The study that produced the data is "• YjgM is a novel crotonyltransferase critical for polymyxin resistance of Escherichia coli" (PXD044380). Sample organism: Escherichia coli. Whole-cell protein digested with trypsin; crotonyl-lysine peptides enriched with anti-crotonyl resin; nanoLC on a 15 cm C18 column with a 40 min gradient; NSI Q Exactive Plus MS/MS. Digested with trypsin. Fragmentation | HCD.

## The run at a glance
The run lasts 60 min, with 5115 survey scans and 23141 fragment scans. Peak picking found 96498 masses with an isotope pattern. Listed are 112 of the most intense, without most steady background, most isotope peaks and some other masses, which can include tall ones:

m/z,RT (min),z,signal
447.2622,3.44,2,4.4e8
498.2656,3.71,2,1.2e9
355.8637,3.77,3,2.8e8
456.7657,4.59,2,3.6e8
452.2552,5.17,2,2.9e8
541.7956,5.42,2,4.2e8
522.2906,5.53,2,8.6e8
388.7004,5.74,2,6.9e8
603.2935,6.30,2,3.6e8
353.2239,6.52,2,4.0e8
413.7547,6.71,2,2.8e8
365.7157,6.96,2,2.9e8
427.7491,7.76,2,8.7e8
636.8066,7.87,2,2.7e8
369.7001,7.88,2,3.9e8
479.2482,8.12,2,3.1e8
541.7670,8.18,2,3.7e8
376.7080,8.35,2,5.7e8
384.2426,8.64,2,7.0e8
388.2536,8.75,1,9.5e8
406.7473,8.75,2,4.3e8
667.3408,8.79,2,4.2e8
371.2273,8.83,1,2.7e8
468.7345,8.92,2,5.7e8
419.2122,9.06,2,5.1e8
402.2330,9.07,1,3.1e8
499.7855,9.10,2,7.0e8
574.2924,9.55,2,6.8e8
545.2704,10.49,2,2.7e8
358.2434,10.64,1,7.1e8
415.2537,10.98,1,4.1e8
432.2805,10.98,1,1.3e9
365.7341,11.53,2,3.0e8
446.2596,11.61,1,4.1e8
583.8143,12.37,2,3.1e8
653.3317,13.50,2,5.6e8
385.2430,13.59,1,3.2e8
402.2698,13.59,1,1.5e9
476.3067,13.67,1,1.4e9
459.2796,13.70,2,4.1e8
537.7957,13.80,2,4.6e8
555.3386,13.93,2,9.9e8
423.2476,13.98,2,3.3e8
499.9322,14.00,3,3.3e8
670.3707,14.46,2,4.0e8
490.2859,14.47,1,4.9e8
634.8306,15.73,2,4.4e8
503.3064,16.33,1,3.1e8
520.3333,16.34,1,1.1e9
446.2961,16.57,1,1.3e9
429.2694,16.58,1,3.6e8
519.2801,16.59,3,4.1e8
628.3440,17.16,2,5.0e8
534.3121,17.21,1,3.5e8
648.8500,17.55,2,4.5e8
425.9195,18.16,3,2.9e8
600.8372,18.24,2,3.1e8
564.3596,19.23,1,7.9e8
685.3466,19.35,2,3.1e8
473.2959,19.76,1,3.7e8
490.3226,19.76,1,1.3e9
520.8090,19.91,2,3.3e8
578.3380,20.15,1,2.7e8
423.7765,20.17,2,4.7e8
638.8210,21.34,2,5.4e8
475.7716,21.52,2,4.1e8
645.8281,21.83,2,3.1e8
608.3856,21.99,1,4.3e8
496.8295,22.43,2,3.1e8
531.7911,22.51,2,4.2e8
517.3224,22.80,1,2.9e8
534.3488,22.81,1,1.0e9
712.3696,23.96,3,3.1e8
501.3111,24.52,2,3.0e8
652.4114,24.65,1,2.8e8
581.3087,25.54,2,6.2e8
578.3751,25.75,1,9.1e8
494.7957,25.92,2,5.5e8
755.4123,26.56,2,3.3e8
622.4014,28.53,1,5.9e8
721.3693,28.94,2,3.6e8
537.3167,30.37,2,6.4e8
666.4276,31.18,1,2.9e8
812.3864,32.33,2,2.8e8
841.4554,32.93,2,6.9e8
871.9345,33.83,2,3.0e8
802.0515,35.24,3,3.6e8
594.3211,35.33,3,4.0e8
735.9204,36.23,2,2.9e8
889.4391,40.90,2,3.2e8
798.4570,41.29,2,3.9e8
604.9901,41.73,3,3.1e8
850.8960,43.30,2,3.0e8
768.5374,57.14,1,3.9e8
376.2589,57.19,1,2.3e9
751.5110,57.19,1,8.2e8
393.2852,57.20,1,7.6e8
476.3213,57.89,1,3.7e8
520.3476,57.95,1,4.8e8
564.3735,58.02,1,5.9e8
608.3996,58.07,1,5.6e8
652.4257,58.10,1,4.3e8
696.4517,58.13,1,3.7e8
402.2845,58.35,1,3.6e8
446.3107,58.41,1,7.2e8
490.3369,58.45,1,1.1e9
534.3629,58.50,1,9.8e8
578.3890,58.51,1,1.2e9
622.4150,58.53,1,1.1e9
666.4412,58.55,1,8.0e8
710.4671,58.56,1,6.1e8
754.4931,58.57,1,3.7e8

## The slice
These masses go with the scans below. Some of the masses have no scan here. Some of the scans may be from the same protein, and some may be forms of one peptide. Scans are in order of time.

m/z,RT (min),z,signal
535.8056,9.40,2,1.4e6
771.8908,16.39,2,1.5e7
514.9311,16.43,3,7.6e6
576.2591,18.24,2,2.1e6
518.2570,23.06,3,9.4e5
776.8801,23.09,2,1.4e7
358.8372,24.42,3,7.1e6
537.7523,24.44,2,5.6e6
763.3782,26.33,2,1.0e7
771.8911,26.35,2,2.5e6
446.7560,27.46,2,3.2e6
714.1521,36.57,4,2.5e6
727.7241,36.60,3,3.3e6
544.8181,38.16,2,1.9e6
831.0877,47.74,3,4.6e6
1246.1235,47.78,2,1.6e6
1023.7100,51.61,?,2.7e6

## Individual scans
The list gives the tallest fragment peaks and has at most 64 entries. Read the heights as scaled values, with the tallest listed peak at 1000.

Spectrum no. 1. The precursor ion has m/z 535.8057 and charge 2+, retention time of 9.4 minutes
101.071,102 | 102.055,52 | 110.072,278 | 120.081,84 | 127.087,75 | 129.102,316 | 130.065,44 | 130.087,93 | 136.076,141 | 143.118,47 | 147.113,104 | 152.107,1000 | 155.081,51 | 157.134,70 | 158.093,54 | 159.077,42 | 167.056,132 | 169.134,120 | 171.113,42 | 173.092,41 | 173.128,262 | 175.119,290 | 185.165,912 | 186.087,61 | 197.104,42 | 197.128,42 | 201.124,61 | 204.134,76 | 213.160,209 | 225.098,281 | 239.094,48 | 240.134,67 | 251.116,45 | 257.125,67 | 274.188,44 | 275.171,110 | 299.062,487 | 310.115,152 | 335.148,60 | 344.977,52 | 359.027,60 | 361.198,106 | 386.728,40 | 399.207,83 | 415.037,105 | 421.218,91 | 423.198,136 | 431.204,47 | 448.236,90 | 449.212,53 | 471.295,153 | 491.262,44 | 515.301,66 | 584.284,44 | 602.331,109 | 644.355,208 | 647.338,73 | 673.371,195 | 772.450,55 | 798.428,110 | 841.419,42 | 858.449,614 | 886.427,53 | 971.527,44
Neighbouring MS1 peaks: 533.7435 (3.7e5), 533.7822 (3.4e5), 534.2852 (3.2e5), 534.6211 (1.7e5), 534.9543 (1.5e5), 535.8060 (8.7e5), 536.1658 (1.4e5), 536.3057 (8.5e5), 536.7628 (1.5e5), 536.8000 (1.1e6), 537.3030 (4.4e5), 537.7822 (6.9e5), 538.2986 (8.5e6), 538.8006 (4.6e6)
Interpreted peaks:
* 185.165 = a2
* 858.449 = y8
* 129.102 = y1-H2O
* 213.160 = b2
* 673.371 = y6
* 471.295 = y4
* 275.171 = y3
* 602.331 = y5
* 147.113 = y1
* 101.071 = imm(Q)
* 130.087 = y1-NH3
* 421.218 = y8-NH3^2
* 399.207 = int AMK(cr)
* 204.134 = y2
* 257.125 = int GQA
* 971.527 = y9
* 841.419 = y8-NH3
Putative peptide: VIGQAMK(cr)AGK - 0.90
From: D-alanyl-D-alanine carboxypeptidase DacA (dacA, P0AEB4)

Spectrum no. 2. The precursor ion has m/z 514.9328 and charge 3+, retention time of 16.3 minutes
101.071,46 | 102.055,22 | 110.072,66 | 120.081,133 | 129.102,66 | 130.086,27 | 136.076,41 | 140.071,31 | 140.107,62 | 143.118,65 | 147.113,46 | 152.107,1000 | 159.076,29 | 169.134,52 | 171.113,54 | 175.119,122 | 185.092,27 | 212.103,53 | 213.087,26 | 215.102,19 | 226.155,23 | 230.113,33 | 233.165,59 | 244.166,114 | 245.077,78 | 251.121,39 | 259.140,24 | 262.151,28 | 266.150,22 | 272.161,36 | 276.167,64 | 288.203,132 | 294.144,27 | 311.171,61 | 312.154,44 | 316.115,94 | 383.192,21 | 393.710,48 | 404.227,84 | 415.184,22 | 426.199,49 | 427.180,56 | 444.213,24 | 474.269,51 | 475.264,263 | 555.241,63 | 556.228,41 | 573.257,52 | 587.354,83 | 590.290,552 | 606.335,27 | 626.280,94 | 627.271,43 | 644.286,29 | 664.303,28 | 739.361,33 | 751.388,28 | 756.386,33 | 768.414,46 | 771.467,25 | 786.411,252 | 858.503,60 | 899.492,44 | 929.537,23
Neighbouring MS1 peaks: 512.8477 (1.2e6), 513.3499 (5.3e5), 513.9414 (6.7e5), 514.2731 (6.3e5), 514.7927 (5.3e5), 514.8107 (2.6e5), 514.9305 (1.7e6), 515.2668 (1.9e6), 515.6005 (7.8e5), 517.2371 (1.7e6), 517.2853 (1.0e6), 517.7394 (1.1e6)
Interpreted peaks:
* 590.290 = y5
* 475.264 = y4
* 786.411 = y6
* 175.119 = y1
* 316.115 = int DEA
* 626.280 = b6-H2O
* 404.227 = y3
* 245.077 = int DE
* 276.167 = y2
* 555.241 = b5-H2O
* 311.171 = b3-H2O
* 427.180 = b4-NH3
* 212.103 = b2-H2O
* 573.257 = b5
* 426.199 = b4-H2O
* 393.710 = y6^2
* 101.071 = a1
* 899.492 = y7
* 312.154 = b3-NH3
* 556.228 = b5-NH3
* 739.361 = b7-H2O
* 230.113 = b2
* 644.286 = b6
* 213.087 = b2-NH3
* 444.213 = b4
* 259.140 = y2-NH3
* 102.055 = imm(E)
* 415.184 = int VDEA
* 383.192 = int K(cr)DA
* 215.102 = int VD
Putative peptide: QTVDEALK(cr)DAQTR - 0.99
From: Maltose/maltodextrin-binding periplasmic protein (malE, P0AEY0)

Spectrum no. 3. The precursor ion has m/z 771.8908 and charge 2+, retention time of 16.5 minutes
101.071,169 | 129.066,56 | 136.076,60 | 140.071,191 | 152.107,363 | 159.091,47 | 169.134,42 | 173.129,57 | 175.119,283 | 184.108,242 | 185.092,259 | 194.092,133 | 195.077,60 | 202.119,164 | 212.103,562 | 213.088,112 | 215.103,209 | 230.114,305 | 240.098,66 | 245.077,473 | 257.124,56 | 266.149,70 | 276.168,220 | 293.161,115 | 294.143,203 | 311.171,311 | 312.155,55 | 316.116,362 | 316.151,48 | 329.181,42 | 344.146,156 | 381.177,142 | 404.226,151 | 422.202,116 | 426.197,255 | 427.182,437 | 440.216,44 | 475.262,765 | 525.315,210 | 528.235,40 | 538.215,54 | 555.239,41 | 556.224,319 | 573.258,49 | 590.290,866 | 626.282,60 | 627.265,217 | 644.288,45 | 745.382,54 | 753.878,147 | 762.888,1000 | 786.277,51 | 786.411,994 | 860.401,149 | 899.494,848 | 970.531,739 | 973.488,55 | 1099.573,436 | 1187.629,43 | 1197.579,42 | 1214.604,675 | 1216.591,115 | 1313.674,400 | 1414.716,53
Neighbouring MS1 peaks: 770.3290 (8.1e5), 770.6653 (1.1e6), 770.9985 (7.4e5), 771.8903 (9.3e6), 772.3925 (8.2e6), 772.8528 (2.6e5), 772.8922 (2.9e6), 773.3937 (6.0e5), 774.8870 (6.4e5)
The same neutral mass as scan 2, in a different charge state and at about the same time. Recurring here: scan 2's b6, y1, y2, y3, y4, y5, y6 and y7.
Interpreted peaks:
* 762.888 = precursor-H2O^2
* 786.411 = y6
* 590.290 = y5
* 899.494 = y7
* 475.262 = y4
* 970.531 = y8
* 1214.604 = y10
* 212.103 = b2-H2O
* 245.077 = int DE
* 427.182 = b4-NH3
* 1099.573 = y9
* 1313.674 = y11
* 316.116 = int DEA
* 556.224 = b5-NH3
* 311.171 = b3-H2O
* 230.114 = b2
* 175.119 = y1
* 426.197 = b4-H2O
* 276.168 = y2
* 627.265 = b6-NH3
* 215.103 = int VD
* 101.071 = a1
* 202.119 = a2
* 344.146 = int VDE
* 404.226 = y3
* 213.088 = b2-NH3
* 626.282 = b6-H2O
* 312.155 = b3-NH3
* 1414.716 = y12
* 573.258 = b5
* 316.151 = int TVD
* 644.288 = b6
* 329.181 = b3
* 1197.579 = y10-NH3
* 555.239 = b5-H2O
Putative peptide: QTVDEALK(cr)DAQTR - 0.99
From: Maltose/maltodextrin-binding periplasmic protein (malE, P0AEY0)

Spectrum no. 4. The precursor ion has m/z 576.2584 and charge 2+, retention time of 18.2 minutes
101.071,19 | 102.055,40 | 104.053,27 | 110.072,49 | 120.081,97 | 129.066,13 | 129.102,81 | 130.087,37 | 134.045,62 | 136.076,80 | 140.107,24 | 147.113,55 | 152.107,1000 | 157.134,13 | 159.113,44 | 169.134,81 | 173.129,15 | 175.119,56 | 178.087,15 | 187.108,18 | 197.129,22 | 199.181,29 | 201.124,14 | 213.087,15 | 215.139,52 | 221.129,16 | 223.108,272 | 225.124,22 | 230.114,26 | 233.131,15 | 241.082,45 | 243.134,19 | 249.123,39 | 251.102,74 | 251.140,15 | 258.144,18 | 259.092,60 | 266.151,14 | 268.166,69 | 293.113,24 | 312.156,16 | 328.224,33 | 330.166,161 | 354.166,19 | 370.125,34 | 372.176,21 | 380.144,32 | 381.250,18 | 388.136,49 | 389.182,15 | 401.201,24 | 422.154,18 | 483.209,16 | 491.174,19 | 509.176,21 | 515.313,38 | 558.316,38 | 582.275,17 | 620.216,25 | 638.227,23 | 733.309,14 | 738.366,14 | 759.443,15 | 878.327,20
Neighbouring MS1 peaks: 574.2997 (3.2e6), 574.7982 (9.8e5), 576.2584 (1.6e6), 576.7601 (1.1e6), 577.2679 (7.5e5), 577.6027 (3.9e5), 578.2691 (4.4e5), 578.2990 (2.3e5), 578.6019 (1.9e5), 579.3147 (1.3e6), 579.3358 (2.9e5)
Interpreted peaks:
* 223.108 = a2
* 330.166 = y2
* 136.076 = imm(Y)
* 251.102 = b2
* 134.045 = y1
* 388.136 = int EEE
* 102.055 = imm(E)
* 370.125 = int EEE-H2O
* 380.144 = b3
* 620.216 = b5-H2O
* 401.201 = y3
* 638.227 = b5
* 372.176 = int EEL
* 491.174 = b4-H2O
* 354.166 = int EEL-H2O
* 422.154 = int YEE
* 381.250 = int LAK(cr)
* 312.156 = y2-H2O
* 733.309 = b6-H2O
Putative peptide: SYEEELAK(cr)D - 0.90
From: Maltose/maltodextrin-binding periplasmic protein (malE, P0AEY0)

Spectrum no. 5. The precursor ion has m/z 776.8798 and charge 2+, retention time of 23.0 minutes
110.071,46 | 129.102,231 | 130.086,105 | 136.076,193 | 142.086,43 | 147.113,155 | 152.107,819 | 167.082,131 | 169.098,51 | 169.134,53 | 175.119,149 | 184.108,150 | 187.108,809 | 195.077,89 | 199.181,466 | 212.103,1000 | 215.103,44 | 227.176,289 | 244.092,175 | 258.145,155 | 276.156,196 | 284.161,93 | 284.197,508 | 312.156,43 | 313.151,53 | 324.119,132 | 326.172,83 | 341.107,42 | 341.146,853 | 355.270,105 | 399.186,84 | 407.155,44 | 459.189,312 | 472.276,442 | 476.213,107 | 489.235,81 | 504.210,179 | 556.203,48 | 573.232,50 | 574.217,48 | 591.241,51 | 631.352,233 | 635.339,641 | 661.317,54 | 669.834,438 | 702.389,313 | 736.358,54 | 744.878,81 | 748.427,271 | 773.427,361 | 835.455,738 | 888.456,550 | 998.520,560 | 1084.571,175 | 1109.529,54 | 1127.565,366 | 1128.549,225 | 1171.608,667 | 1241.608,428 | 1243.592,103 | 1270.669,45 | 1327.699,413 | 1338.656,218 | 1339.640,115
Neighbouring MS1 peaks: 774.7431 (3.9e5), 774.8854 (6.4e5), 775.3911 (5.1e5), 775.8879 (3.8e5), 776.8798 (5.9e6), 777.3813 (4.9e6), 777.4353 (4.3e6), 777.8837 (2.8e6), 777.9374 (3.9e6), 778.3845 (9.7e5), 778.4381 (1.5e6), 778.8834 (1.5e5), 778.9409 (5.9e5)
Interpreted peaks:
* 341.146 = int PNE
* 187.108 = a2
* 835.455 = y6
* 635.339 = y4
* 998.520 = y7
* 472.276 = y3
* 669.834 = y10^2
* 1241.608 = y9
* 1127.565 = y8
* 748.427 = y5
* 129.102 = y1-H2O
* 1338.656 = y10
* 276.156 = y2
* 136.076 = imm(Y)
* 504.210 = int PNEY
* 258.145 = y2-H2O
* 147.113 = y1
* 130.086 = y1-NH3
* 284.161 = a3
* 489.235 = int YK(cr)E
* 661.317 = y10-NH3^2
* 591.241 = int PNEYS
* 407.155 = int NEY
* 215.103 = b2
* 312.156 = b3
Putative peptide: DVPNEYSIYK(cr)EK - 0.99
From: D-alanyl-D-alanine carboxypeptidase DacA (dacA, P0AEB4)

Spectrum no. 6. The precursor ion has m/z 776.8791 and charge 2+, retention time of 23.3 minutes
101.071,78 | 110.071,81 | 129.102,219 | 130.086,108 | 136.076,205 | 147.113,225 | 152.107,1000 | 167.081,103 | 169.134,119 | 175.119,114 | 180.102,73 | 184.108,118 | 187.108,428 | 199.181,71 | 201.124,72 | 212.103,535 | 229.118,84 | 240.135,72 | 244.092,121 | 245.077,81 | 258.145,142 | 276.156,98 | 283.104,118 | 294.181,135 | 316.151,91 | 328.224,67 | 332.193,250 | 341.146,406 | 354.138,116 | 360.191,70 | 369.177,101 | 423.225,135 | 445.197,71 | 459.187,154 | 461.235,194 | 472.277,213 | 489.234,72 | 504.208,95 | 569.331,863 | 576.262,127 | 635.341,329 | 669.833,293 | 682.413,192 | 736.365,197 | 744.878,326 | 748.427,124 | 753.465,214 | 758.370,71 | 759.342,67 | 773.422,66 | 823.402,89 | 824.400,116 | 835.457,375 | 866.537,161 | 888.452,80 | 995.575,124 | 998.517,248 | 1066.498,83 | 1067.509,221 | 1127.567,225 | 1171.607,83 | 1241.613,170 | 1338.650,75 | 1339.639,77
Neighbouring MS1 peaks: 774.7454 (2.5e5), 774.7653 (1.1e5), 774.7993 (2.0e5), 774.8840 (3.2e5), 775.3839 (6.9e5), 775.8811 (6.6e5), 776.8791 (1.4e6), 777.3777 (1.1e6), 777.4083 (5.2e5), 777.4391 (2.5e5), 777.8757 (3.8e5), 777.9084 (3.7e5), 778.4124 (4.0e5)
The same precursor as scan 5 and at about the same time. Shared peaks include that scan's y4, y5, y6, y7, y8, y9, y10 and y10^2.
Interpreted peaks:
* 187.108 = a2
* 341.146 = int PNE
* 835.457 = y6
* 635.341 = y4
* 669.833 = y10^2
* 998.517 = y7
* 1127.567 = y8
* 147.113 = y1
* 129.102 = y1-H2O
* 472.277 = y3
* 136.076 = imm(Y)
* 1241.613 = y9
* 258.145 = y2-H2O
* 748.427 = y5
* 130.086 = y1-NH3
* 276.156 = y2
* 504.208 = int PNEY
* 1338.650 = y10
* 489.234 = int YK(cr)E
Putative peptide: DVPNEYSIYK(cr)EK - 0.99
From: D-alanyl-D-alanine carboxypeptidase DacA (dacA, P0AEB4)

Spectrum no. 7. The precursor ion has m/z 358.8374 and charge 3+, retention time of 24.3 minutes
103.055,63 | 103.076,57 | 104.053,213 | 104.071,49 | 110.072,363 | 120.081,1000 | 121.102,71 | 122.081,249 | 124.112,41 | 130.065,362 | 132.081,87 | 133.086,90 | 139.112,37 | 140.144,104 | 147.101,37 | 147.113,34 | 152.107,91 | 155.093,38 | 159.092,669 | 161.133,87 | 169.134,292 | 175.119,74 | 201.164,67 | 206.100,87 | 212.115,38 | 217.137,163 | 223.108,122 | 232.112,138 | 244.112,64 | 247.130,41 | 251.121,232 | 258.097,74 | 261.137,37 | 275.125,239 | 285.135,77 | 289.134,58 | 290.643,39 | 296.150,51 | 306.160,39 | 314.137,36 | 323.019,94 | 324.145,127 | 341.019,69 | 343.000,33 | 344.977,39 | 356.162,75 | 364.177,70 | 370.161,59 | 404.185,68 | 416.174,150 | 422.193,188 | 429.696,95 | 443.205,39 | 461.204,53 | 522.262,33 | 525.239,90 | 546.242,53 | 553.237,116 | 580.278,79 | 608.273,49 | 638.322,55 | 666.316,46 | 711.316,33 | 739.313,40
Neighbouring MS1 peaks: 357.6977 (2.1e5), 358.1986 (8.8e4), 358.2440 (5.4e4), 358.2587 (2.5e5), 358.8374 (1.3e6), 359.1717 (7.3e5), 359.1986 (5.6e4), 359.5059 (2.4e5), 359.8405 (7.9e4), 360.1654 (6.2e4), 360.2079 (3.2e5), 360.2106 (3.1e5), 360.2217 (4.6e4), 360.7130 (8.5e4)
Interpreted peaks:
* 120.081 = imm(F)
* 159.092 = imm(W)
* 110.072 = imm(H)
* 104.053 = imm(M)
* 422.193 = int FHH
* 217.137 = a2
* 416.174 = int MFH
* 223.108 = y2
* 553.237 = int MFHH
* 638.322 = a5
* 546.242 = y4
* 461.204 = int HHW
* 608.273 = int FHHW
* 666.316 = b5
Putative peptide: LMFHHWFG - 0.85 or another sequence or form - 0.15
From: D-alanyl-D-alanine carboxypeptidase DacA (dacA, P0AEB4)

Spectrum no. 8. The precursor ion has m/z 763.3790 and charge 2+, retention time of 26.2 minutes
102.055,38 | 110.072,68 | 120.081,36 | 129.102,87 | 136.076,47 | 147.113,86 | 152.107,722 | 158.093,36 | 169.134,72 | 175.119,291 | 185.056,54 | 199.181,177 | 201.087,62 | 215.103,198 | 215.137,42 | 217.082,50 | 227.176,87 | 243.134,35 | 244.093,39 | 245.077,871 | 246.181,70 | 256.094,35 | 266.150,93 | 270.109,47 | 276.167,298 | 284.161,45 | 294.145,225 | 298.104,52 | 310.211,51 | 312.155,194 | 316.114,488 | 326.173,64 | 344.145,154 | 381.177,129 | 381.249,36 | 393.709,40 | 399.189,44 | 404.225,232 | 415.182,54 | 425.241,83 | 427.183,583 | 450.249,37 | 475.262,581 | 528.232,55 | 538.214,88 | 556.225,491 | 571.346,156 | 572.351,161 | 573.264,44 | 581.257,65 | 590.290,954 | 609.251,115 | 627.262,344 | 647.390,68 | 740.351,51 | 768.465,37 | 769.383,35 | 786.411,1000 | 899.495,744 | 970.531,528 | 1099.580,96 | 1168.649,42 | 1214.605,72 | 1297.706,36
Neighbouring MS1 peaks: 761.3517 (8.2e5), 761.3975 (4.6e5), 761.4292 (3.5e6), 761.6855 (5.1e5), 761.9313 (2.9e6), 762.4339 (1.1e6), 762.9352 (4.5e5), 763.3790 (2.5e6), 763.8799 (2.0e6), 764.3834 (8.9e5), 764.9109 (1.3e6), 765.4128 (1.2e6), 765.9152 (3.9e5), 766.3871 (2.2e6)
Relative to scan 3, this peptide measures about 17.02 Da lighter. Recurring here: that scan's y3, y4, y5, y6, y7, y8, y9 and y10. Moved by the same mass: that scan's b3 to 312.155, b5 to 556.225, b6 to 627.262.
Interpreted peaks:
* 786.411 = y6
* 590.290 = y5
* 245.077 = int DE
* 899.495 = y7
* 427.183 = b4
* 475.262 = y4
* 970.531 = y8
* 556.225 = b5
* 316.114 = int DEA
* 627.262 = b6
* 276.167 = y2
* 175.119 = y1
* 404.225 = y3
* 294.145 = b3-H2O
* 215.103 = int VD
* 312.155 = b3
* 344.145 = int VDE
* 609.251 = b6-H2O
* 1099.580 = y9
* 538.214 = b5-H2O
* 425.241 = int LK(cr)D
* 1214.605 = y10
* 201.087 = int EA
* 528.232 = a5
* 415.182 = int VDEA
* 298.104 = int DEA-H2O
* 740.351 = b7
* 310.211 = int LK(cr)
* 217.082 = int DE-CO
* 284.161 = a3
* 573.264 = y5-NH3
* 399.189 = a4
* 393.709 = y6^2
* 102.055 = imm(E)
* 450.249 = y7^2
* 381.249 = int ALK(cr)
* 158.093 = y1-NH3
* 769.383 = y6-NH3
Putative peptide: (pyro)-QTVDEALK(cr)DAQTR - 0.99
From: Maltose/maltodextrin-binding periplasmic protein (malE, P0AEY0)

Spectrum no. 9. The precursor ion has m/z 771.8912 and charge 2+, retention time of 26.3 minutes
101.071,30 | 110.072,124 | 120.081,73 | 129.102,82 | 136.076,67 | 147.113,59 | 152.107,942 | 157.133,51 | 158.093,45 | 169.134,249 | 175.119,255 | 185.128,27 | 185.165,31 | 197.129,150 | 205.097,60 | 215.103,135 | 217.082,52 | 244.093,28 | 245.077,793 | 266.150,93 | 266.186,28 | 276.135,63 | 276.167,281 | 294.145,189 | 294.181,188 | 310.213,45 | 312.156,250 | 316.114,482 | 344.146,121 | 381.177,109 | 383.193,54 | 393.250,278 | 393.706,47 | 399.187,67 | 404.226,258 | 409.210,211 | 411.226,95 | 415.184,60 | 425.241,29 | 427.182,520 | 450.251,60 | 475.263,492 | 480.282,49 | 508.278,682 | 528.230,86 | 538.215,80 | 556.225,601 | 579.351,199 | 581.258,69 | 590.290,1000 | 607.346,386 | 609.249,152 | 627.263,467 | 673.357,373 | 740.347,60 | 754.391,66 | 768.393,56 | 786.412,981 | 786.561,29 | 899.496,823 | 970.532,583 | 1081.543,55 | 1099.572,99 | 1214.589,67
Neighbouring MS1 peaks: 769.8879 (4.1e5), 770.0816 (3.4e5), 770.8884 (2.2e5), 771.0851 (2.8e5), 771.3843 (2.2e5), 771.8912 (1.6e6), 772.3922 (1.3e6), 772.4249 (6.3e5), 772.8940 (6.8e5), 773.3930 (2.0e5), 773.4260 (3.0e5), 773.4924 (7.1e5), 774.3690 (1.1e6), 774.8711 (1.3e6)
Same precursor as scan 3, but 10 min later. Shared peaks include that scan's y2, y3, y4, y5, y6, y7, y8 and y9.
Interpreted peaks:
* 590.290 = y5
* 786.412 = y6
* 899.496 = y7
* 245.077 = int DE
* 556.225 = b5-NH3
* 970.532 = y8
* 427.182 = b4-NH3
* 475.263 = y4
* 316.114 = int DEA
* 627.263 = b6-NH3
* 276.167 = y2
* 404.226 = y3
* 175.119 = y1
* 312.156 = b3-NH3
* 215.103 = int VD
* 344.146 = int VDE
* 1099.572 = y9
* 740.347 = b7-NH3
* 415.184 = int VDEA
* 450.251 = y7^2
* 768.393 = y6-H2O
* 383.193 = int K(cr)DA
* 217.082 = int DE-CO
* 157.133 = int AL-CO
* 393.706 = y6^2
* 158.093 = y1-NH3
* 310.213 = int LK(cr)
* 101.071 = a1
* 425.241 = int LK(cr)D
* 185.128 = int AL
Putative peptide: QTVDEALK(cr)DAQTR - 0.99
From: Maltose/maltodextrin-binding periplasmic protein (malE, P0AEY0)

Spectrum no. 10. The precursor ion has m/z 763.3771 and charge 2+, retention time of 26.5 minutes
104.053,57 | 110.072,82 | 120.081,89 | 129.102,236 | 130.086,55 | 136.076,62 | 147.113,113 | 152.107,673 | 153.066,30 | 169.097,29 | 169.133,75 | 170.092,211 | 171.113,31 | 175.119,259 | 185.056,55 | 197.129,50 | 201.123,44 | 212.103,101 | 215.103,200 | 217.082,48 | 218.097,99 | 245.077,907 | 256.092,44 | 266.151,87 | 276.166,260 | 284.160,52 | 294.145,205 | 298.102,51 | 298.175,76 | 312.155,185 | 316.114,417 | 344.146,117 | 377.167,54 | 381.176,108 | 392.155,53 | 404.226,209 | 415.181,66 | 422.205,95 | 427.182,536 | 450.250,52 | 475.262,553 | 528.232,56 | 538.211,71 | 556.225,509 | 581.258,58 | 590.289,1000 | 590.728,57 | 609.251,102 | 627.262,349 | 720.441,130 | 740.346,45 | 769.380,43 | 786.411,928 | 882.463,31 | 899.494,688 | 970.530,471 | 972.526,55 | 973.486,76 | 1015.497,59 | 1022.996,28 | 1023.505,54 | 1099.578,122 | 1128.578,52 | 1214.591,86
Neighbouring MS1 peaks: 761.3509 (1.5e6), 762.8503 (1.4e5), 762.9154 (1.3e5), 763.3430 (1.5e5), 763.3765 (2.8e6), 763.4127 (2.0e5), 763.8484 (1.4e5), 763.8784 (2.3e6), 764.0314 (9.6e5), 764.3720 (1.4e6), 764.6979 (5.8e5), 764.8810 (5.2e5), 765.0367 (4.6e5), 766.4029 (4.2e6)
Same precursor as scan 8 and at about the same time. Recurring here: scan 8's y4, y5, y6, y7, y7^2, y8, y9 and y10.
Interpreted peaks:
* 590.289 = y5
* 786.411 = y6
* 245.077 = int DE
* 899.494 = y7
* 475.262 = y4
* 427.182 = b4
* 556.225 = b5
* 970.530 = y8
* 316.114 = int DEA
* 627.262 = b6
* 276.166 = y2
* 175.119 = y1
* 404.226 = y3
* 294.145 = b3-H2O
* 215.103 = int VD
* 312.155 = b3
* 1099.578 = y9
* 344.146 = int VDE
* 609.251 = b6-H2O
* 1214.591 = y10
* 538.211 = b5-H2O
* 415.181 = int VDEA
* 528.232 = a5
* 284.160 = a3
* 450.250 = y7^2
* 298.102 = int DEA-H2O
* 217.082 = int DE-CO
* 740.346 = b7
* 201.123 = int TV
* 769.380 = y6-NH3
* 882.463 = y7-NH3
Putative peptide: (pyro)-QTVDEALK(cr)DAQTR - 0.99
From: Maltose/maltodextrin-binding periplasmic protein (malE, P0AEY0)

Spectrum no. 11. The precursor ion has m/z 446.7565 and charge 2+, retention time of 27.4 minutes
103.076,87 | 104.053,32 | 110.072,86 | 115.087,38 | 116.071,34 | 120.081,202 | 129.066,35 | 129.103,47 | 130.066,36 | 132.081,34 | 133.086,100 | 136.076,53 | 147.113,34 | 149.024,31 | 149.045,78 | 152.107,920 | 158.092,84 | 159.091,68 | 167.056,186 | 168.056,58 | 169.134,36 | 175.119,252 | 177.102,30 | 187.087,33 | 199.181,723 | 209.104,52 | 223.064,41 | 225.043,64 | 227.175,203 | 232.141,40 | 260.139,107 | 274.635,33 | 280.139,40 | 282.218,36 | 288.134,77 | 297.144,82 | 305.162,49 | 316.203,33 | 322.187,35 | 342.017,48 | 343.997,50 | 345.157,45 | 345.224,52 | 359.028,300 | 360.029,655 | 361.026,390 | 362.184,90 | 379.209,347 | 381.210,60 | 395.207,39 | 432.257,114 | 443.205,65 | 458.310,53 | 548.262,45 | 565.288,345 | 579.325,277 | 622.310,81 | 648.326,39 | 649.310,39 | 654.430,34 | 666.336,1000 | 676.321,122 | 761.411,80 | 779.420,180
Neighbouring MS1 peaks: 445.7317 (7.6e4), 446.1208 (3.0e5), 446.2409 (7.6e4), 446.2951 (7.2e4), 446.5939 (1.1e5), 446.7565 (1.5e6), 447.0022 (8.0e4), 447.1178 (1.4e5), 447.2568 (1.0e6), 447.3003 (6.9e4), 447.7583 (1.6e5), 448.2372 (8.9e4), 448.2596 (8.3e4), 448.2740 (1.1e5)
Interpreted peaks:
* 666.336 = y5
* 199.181 = a2
* 379.209 = y3
* 565.288 = y4
* 175.119 = y1
* 227.175 = b2
* 120.081 = imm(F)
* 779.420 = y6
* 260.139 = int TW-CO
* 362.184 = y3-NH3
* 158.092 = y1-NH3
* 761.411 = y6-H2O
* 288.134 = int TW
* 159.091 = imm(W)
* 381.210 = y6-H2O^2
* 305.162 = y2-NH3
* 345.157 = int TWG
* 548.262 = y4-NH3
* 648.326 = y5-H2O
* 649.310 = y5-NH3
* 322.187 = y2
* 274.635 = y4-NH3^2
Putative peptide: LLTWGFR - 0.99
From: D-alanyl-D-alanine carboxypeptidase DacA (dacA, P0AEB4) (or a close relative)

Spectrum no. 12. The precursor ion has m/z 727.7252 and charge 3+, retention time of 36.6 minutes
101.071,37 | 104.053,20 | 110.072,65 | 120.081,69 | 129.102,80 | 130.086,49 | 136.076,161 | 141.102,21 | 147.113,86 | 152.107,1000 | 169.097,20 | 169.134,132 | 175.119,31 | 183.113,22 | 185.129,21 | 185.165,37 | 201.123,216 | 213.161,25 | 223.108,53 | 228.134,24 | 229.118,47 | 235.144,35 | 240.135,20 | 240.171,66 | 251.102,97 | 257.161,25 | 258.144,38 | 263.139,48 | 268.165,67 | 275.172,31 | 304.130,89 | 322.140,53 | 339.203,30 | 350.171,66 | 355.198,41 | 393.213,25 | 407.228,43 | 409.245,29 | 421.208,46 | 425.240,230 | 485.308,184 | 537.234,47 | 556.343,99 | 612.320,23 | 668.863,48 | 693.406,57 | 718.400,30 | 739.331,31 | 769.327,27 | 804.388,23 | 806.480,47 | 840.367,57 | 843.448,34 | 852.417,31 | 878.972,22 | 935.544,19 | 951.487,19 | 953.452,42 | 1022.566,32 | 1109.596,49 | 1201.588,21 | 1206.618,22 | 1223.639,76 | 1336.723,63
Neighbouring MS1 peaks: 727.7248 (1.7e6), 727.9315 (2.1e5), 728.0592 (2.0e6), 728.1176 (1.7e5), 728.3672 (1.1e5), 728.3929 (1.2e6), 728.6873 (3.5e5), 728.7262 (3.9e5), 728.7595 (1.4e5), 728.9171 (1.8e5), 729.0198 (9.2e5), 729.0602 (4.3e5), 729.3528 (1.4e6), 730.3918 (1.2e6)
Interpreted peaks:
* 425.240 = b3
* 201.123 = a2
* 485.308 = y4
* 136.076 = imm(Y)
* 556.343 = y5
* 251.102 = int SY
* 304.130 = int ASY-H2O
* 147.113 = y1
* 129.102 = y1-H2O
* 1223.639 = y11
* 268.165 = int K(cr)A
* 240.171 = int K(cr)A-CO
* 350.171 = int SYV
* 110.072 = imm(H)
* 1336.723 = y12
* 693.406 = y6
* 322.140 = int ASY
* 223.108 = int SY-CO
* 130.086 = y1-NH3
* 1109.596 = y10
* 668.863 = y12^2
* 263.139 = int YV
* 229.118 = b2
* 421.208 = int ASYV
* 407.228 = b3-H2O
* 355.198 = int K(cr)AS
* 258.144 = y2-NH3
* 185.165 = int VL-CO
* 101.071 = imm(Q)
* 235.144 = int YV-CO
* 843.448 = y15^2
* 1022.566 = y9
* 275.172 = y2
* 339.203 = int PLQ
* 718.400 = y13^2
* 213.161 = int VL
* 257.161 = y2-H2O
* 228.134 = int LN
* 612.320 = y11^2
* 878.972 = y16^2
* 1206.618 = y11-NH3
* 141.102 = int AP-CO
* 169.097 = int AP
Putative peptide: DLK(cr)ASYVLNSSELHAPLQK - 0.99
From: D-alanyl-D-alanine carboxypeptidase DacA (dacA, P0AEB4)

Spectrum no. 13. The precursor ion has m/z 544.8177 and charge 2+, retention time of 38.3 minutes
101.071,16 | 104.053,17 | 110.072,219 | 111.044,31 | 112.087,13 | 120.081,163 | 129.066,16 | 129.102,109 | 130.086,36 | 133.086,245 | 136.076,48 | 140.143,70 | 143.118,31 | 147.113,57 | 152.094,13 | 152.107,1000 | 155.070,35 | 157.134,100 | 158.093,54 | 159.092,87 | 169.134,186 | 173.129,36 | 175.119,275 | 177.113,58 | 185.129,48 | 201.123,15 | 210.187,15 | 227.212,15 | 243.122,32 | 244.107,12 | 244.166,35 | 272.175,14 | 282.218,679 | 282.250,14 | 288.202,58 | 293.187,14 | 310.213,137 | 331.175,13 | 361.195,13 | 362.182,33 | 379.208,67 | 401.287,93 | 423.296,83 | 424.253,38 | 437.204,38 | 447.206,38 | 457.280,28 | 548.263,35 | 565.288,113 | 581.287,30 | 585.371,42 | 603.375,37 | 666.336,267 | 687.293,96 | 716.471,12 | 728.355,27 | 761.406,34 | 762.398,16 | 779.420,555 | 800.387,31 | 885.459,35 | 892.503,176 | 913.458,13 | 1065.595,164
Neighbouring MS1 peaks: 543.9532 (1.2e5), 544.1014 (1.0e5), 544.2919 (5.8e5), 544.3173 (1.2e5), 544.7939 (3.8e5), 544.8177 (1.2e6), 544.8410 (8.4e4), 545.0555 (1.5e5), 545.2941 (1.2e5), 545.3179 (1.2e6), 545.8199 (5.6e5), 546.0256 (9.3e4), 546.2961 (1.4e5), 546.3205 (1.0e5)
Against scan 11, the neutral mass is about 196.12 Da heavier. Recurring here: that scan's y1, y3, y4, y5 and y6. Moved by the same mass: that scan's b2 to 423.296 (b3 here).
Interpreted peaks:
* 282.218 = a2
* 779.420 = y6
* 175.119 = y1
* 666.336 = y5
* 169.134 = a1
* 892.503 = y7
* 120.081 = imm(F)
* 310.213 = b2
* 565.288 = y4
* 159.092 = imm(W)
* 423.296 = b3
* 379.208 = y3
* 158.093 = y1-NH3
* 548.263 = y4-NH3
* 761.406 = y6-H2O
* 362.182 = y3-NH3
* 762.398 = y6-NH3
* 293.187 = b2-NH3
* 112.087 = imm(R-NH3)
* 361.195 = y3-H2O
* 244.107 = int WG
Putative peptide: K(cr)LLTWGFR - 0.99
From: D-alanyl-D-alanine carboxypeptidase DacA (dacA, P0AEB4) (or a close relative)

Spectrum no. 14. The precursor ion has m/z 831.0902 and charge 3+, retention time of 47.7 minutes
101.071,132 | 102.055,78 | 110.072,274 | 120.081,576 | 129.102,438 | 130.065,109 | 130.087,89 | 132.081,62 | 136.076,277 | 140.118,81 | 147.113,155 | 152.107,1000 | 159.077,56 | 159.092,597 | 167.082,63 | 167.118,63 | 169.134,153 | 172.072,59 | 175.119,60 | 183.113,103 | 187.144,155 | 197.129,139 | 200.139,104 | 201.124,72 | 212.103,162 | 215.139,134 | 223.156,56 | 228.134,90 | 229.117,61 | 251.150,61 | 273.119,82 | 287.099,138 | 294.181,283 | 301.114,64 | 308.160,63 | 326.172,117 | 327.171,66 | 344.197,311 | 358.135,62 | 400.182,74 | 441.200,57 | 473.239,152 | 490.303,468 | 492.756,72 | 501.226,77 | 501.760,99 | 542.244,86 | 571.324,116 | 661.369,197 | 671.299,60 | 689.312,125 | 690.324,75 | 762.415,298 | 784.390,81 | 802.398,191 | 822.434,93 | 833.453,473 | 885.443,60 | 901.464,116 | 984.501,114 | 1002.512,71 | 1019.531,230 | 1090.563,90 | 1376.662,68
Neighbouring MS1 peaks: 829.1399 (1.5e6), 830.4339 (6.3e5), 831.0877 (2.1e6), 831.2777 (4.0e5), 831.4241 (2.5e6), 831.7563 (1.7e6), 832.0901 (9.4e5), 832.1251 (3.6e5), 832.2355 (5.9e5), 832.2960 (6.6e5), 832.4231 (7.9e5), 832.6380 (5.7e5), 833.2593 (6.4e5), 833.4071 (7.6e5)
Interpreted peaks:
* 159.092 = imm(W)
* 120.081 = imm(F)
* 833.453 = y8
* 490.303 = y4
* 129.102 = y1-H2O
* 344.197 = b2
* 762.415 = y7
* 294.181 = y2
* 1019.531 = y9
* 661.369 = y6
* 802.398 = b6
* 212.103 = int NP
* 147.113 = y1
* 187.144 = int TI-CO
* 473.239 = b3
* 197.129 = y3^2
* 287.099 = int GND
* 215.139 = int TI
* 689.312 = b5
* 326.172 = int K(cr)E
* 901.464 = b7
* 984.501 = b8-H2O
* 183.113 = int VT-H2O
* 501.760 = b8^2
* 1090.563 = y10
* 130.087 = y1-NH3
* 542.244 = int K(cr)ETD
* 273.119 = int TGN
* 784.390 = b6-H2O
* 102.055 = imm(E)
* 400.182 = int IGND
* 201.124 = int VT
* 492.756 = b8-H2O^2
* 1002.512 = b8
* 1376.662 = y13
* 327.171 = b2-NH3
* 301.114 = int NDA
* 308.160 = int K(cr)E-H2O
* 358.135 = int GNDA
* 229.117 = int DL
* 671.299 = b5-H2O
* 172.072 = int GN
* 159.077 = int TG
Putative peptide: FK(cr)ETDLVTIGNDAWATGNPVFK - 0.99
From: D-alanyl-D-alanine carboxypeptidase DacA (dacA, P0AEB4)

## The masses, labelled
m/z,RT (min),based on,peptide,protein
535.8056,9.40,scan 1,VIGQAMK(cr)AGK,dacA
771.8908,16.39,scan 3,QTVDEALK(cr)DAQTR,malE
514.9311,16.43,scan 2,QTVDEALK(cr)DAQTR,malE
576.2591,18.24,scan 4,SYEEELAK(cr)D,malE
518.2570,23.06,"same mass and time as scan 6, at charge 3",DVPNEYSIYK(cr)EK,dacA
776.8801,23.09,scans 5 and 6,DVPNEYSIYK(cr)EK,dacA
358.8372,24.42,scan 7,LMFHHWFG,dacA
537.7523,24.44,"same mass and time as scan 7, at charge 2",LMFHHWFG,dacA
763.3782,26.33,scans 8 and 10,(pyro)-QTVDEALK(cr)DAQTR,malE
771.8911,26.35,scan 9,QTVDEALK(cr)DAQTR,malE
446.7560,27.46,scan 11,LLTWGFR,dacA (or a close relative)
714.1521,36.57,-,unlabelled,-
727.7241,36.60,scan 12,DLK(cr)ASYVLNSSELHAPLQK,dacA
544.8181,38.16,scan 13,K(cr)LLTWGFR,dacA (or a close relative)
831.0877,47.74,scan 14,FK(cr)ETDLVTIGNDAWATGNPVFK,dacA
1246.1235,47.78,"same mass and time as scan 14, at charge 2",FK(cr)ETDLVTIGNDAWATGNPVFK,dacA
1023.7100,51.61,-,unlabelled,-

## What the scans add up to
- Scans 1, 5, 6, 7, 11, 12, 13 and 14: 7 peptides of D-alanyl-D-alanine carboxypeptidase DacA (dacA, P0AEB4). These scans cover residues 82-113, 204-215, 283-290, 336-354 and 396-403 of its 403 residues. 2 of the peptides could also come from a close relative.
- Scans 2, 3, 4, 8, 9 and 10: 2 peptides of Maltose/maltodextrin-binding periplasmic protein (malE, P0AEY0). These scans cover residues 332-340 and 381-393 of its 396 residues.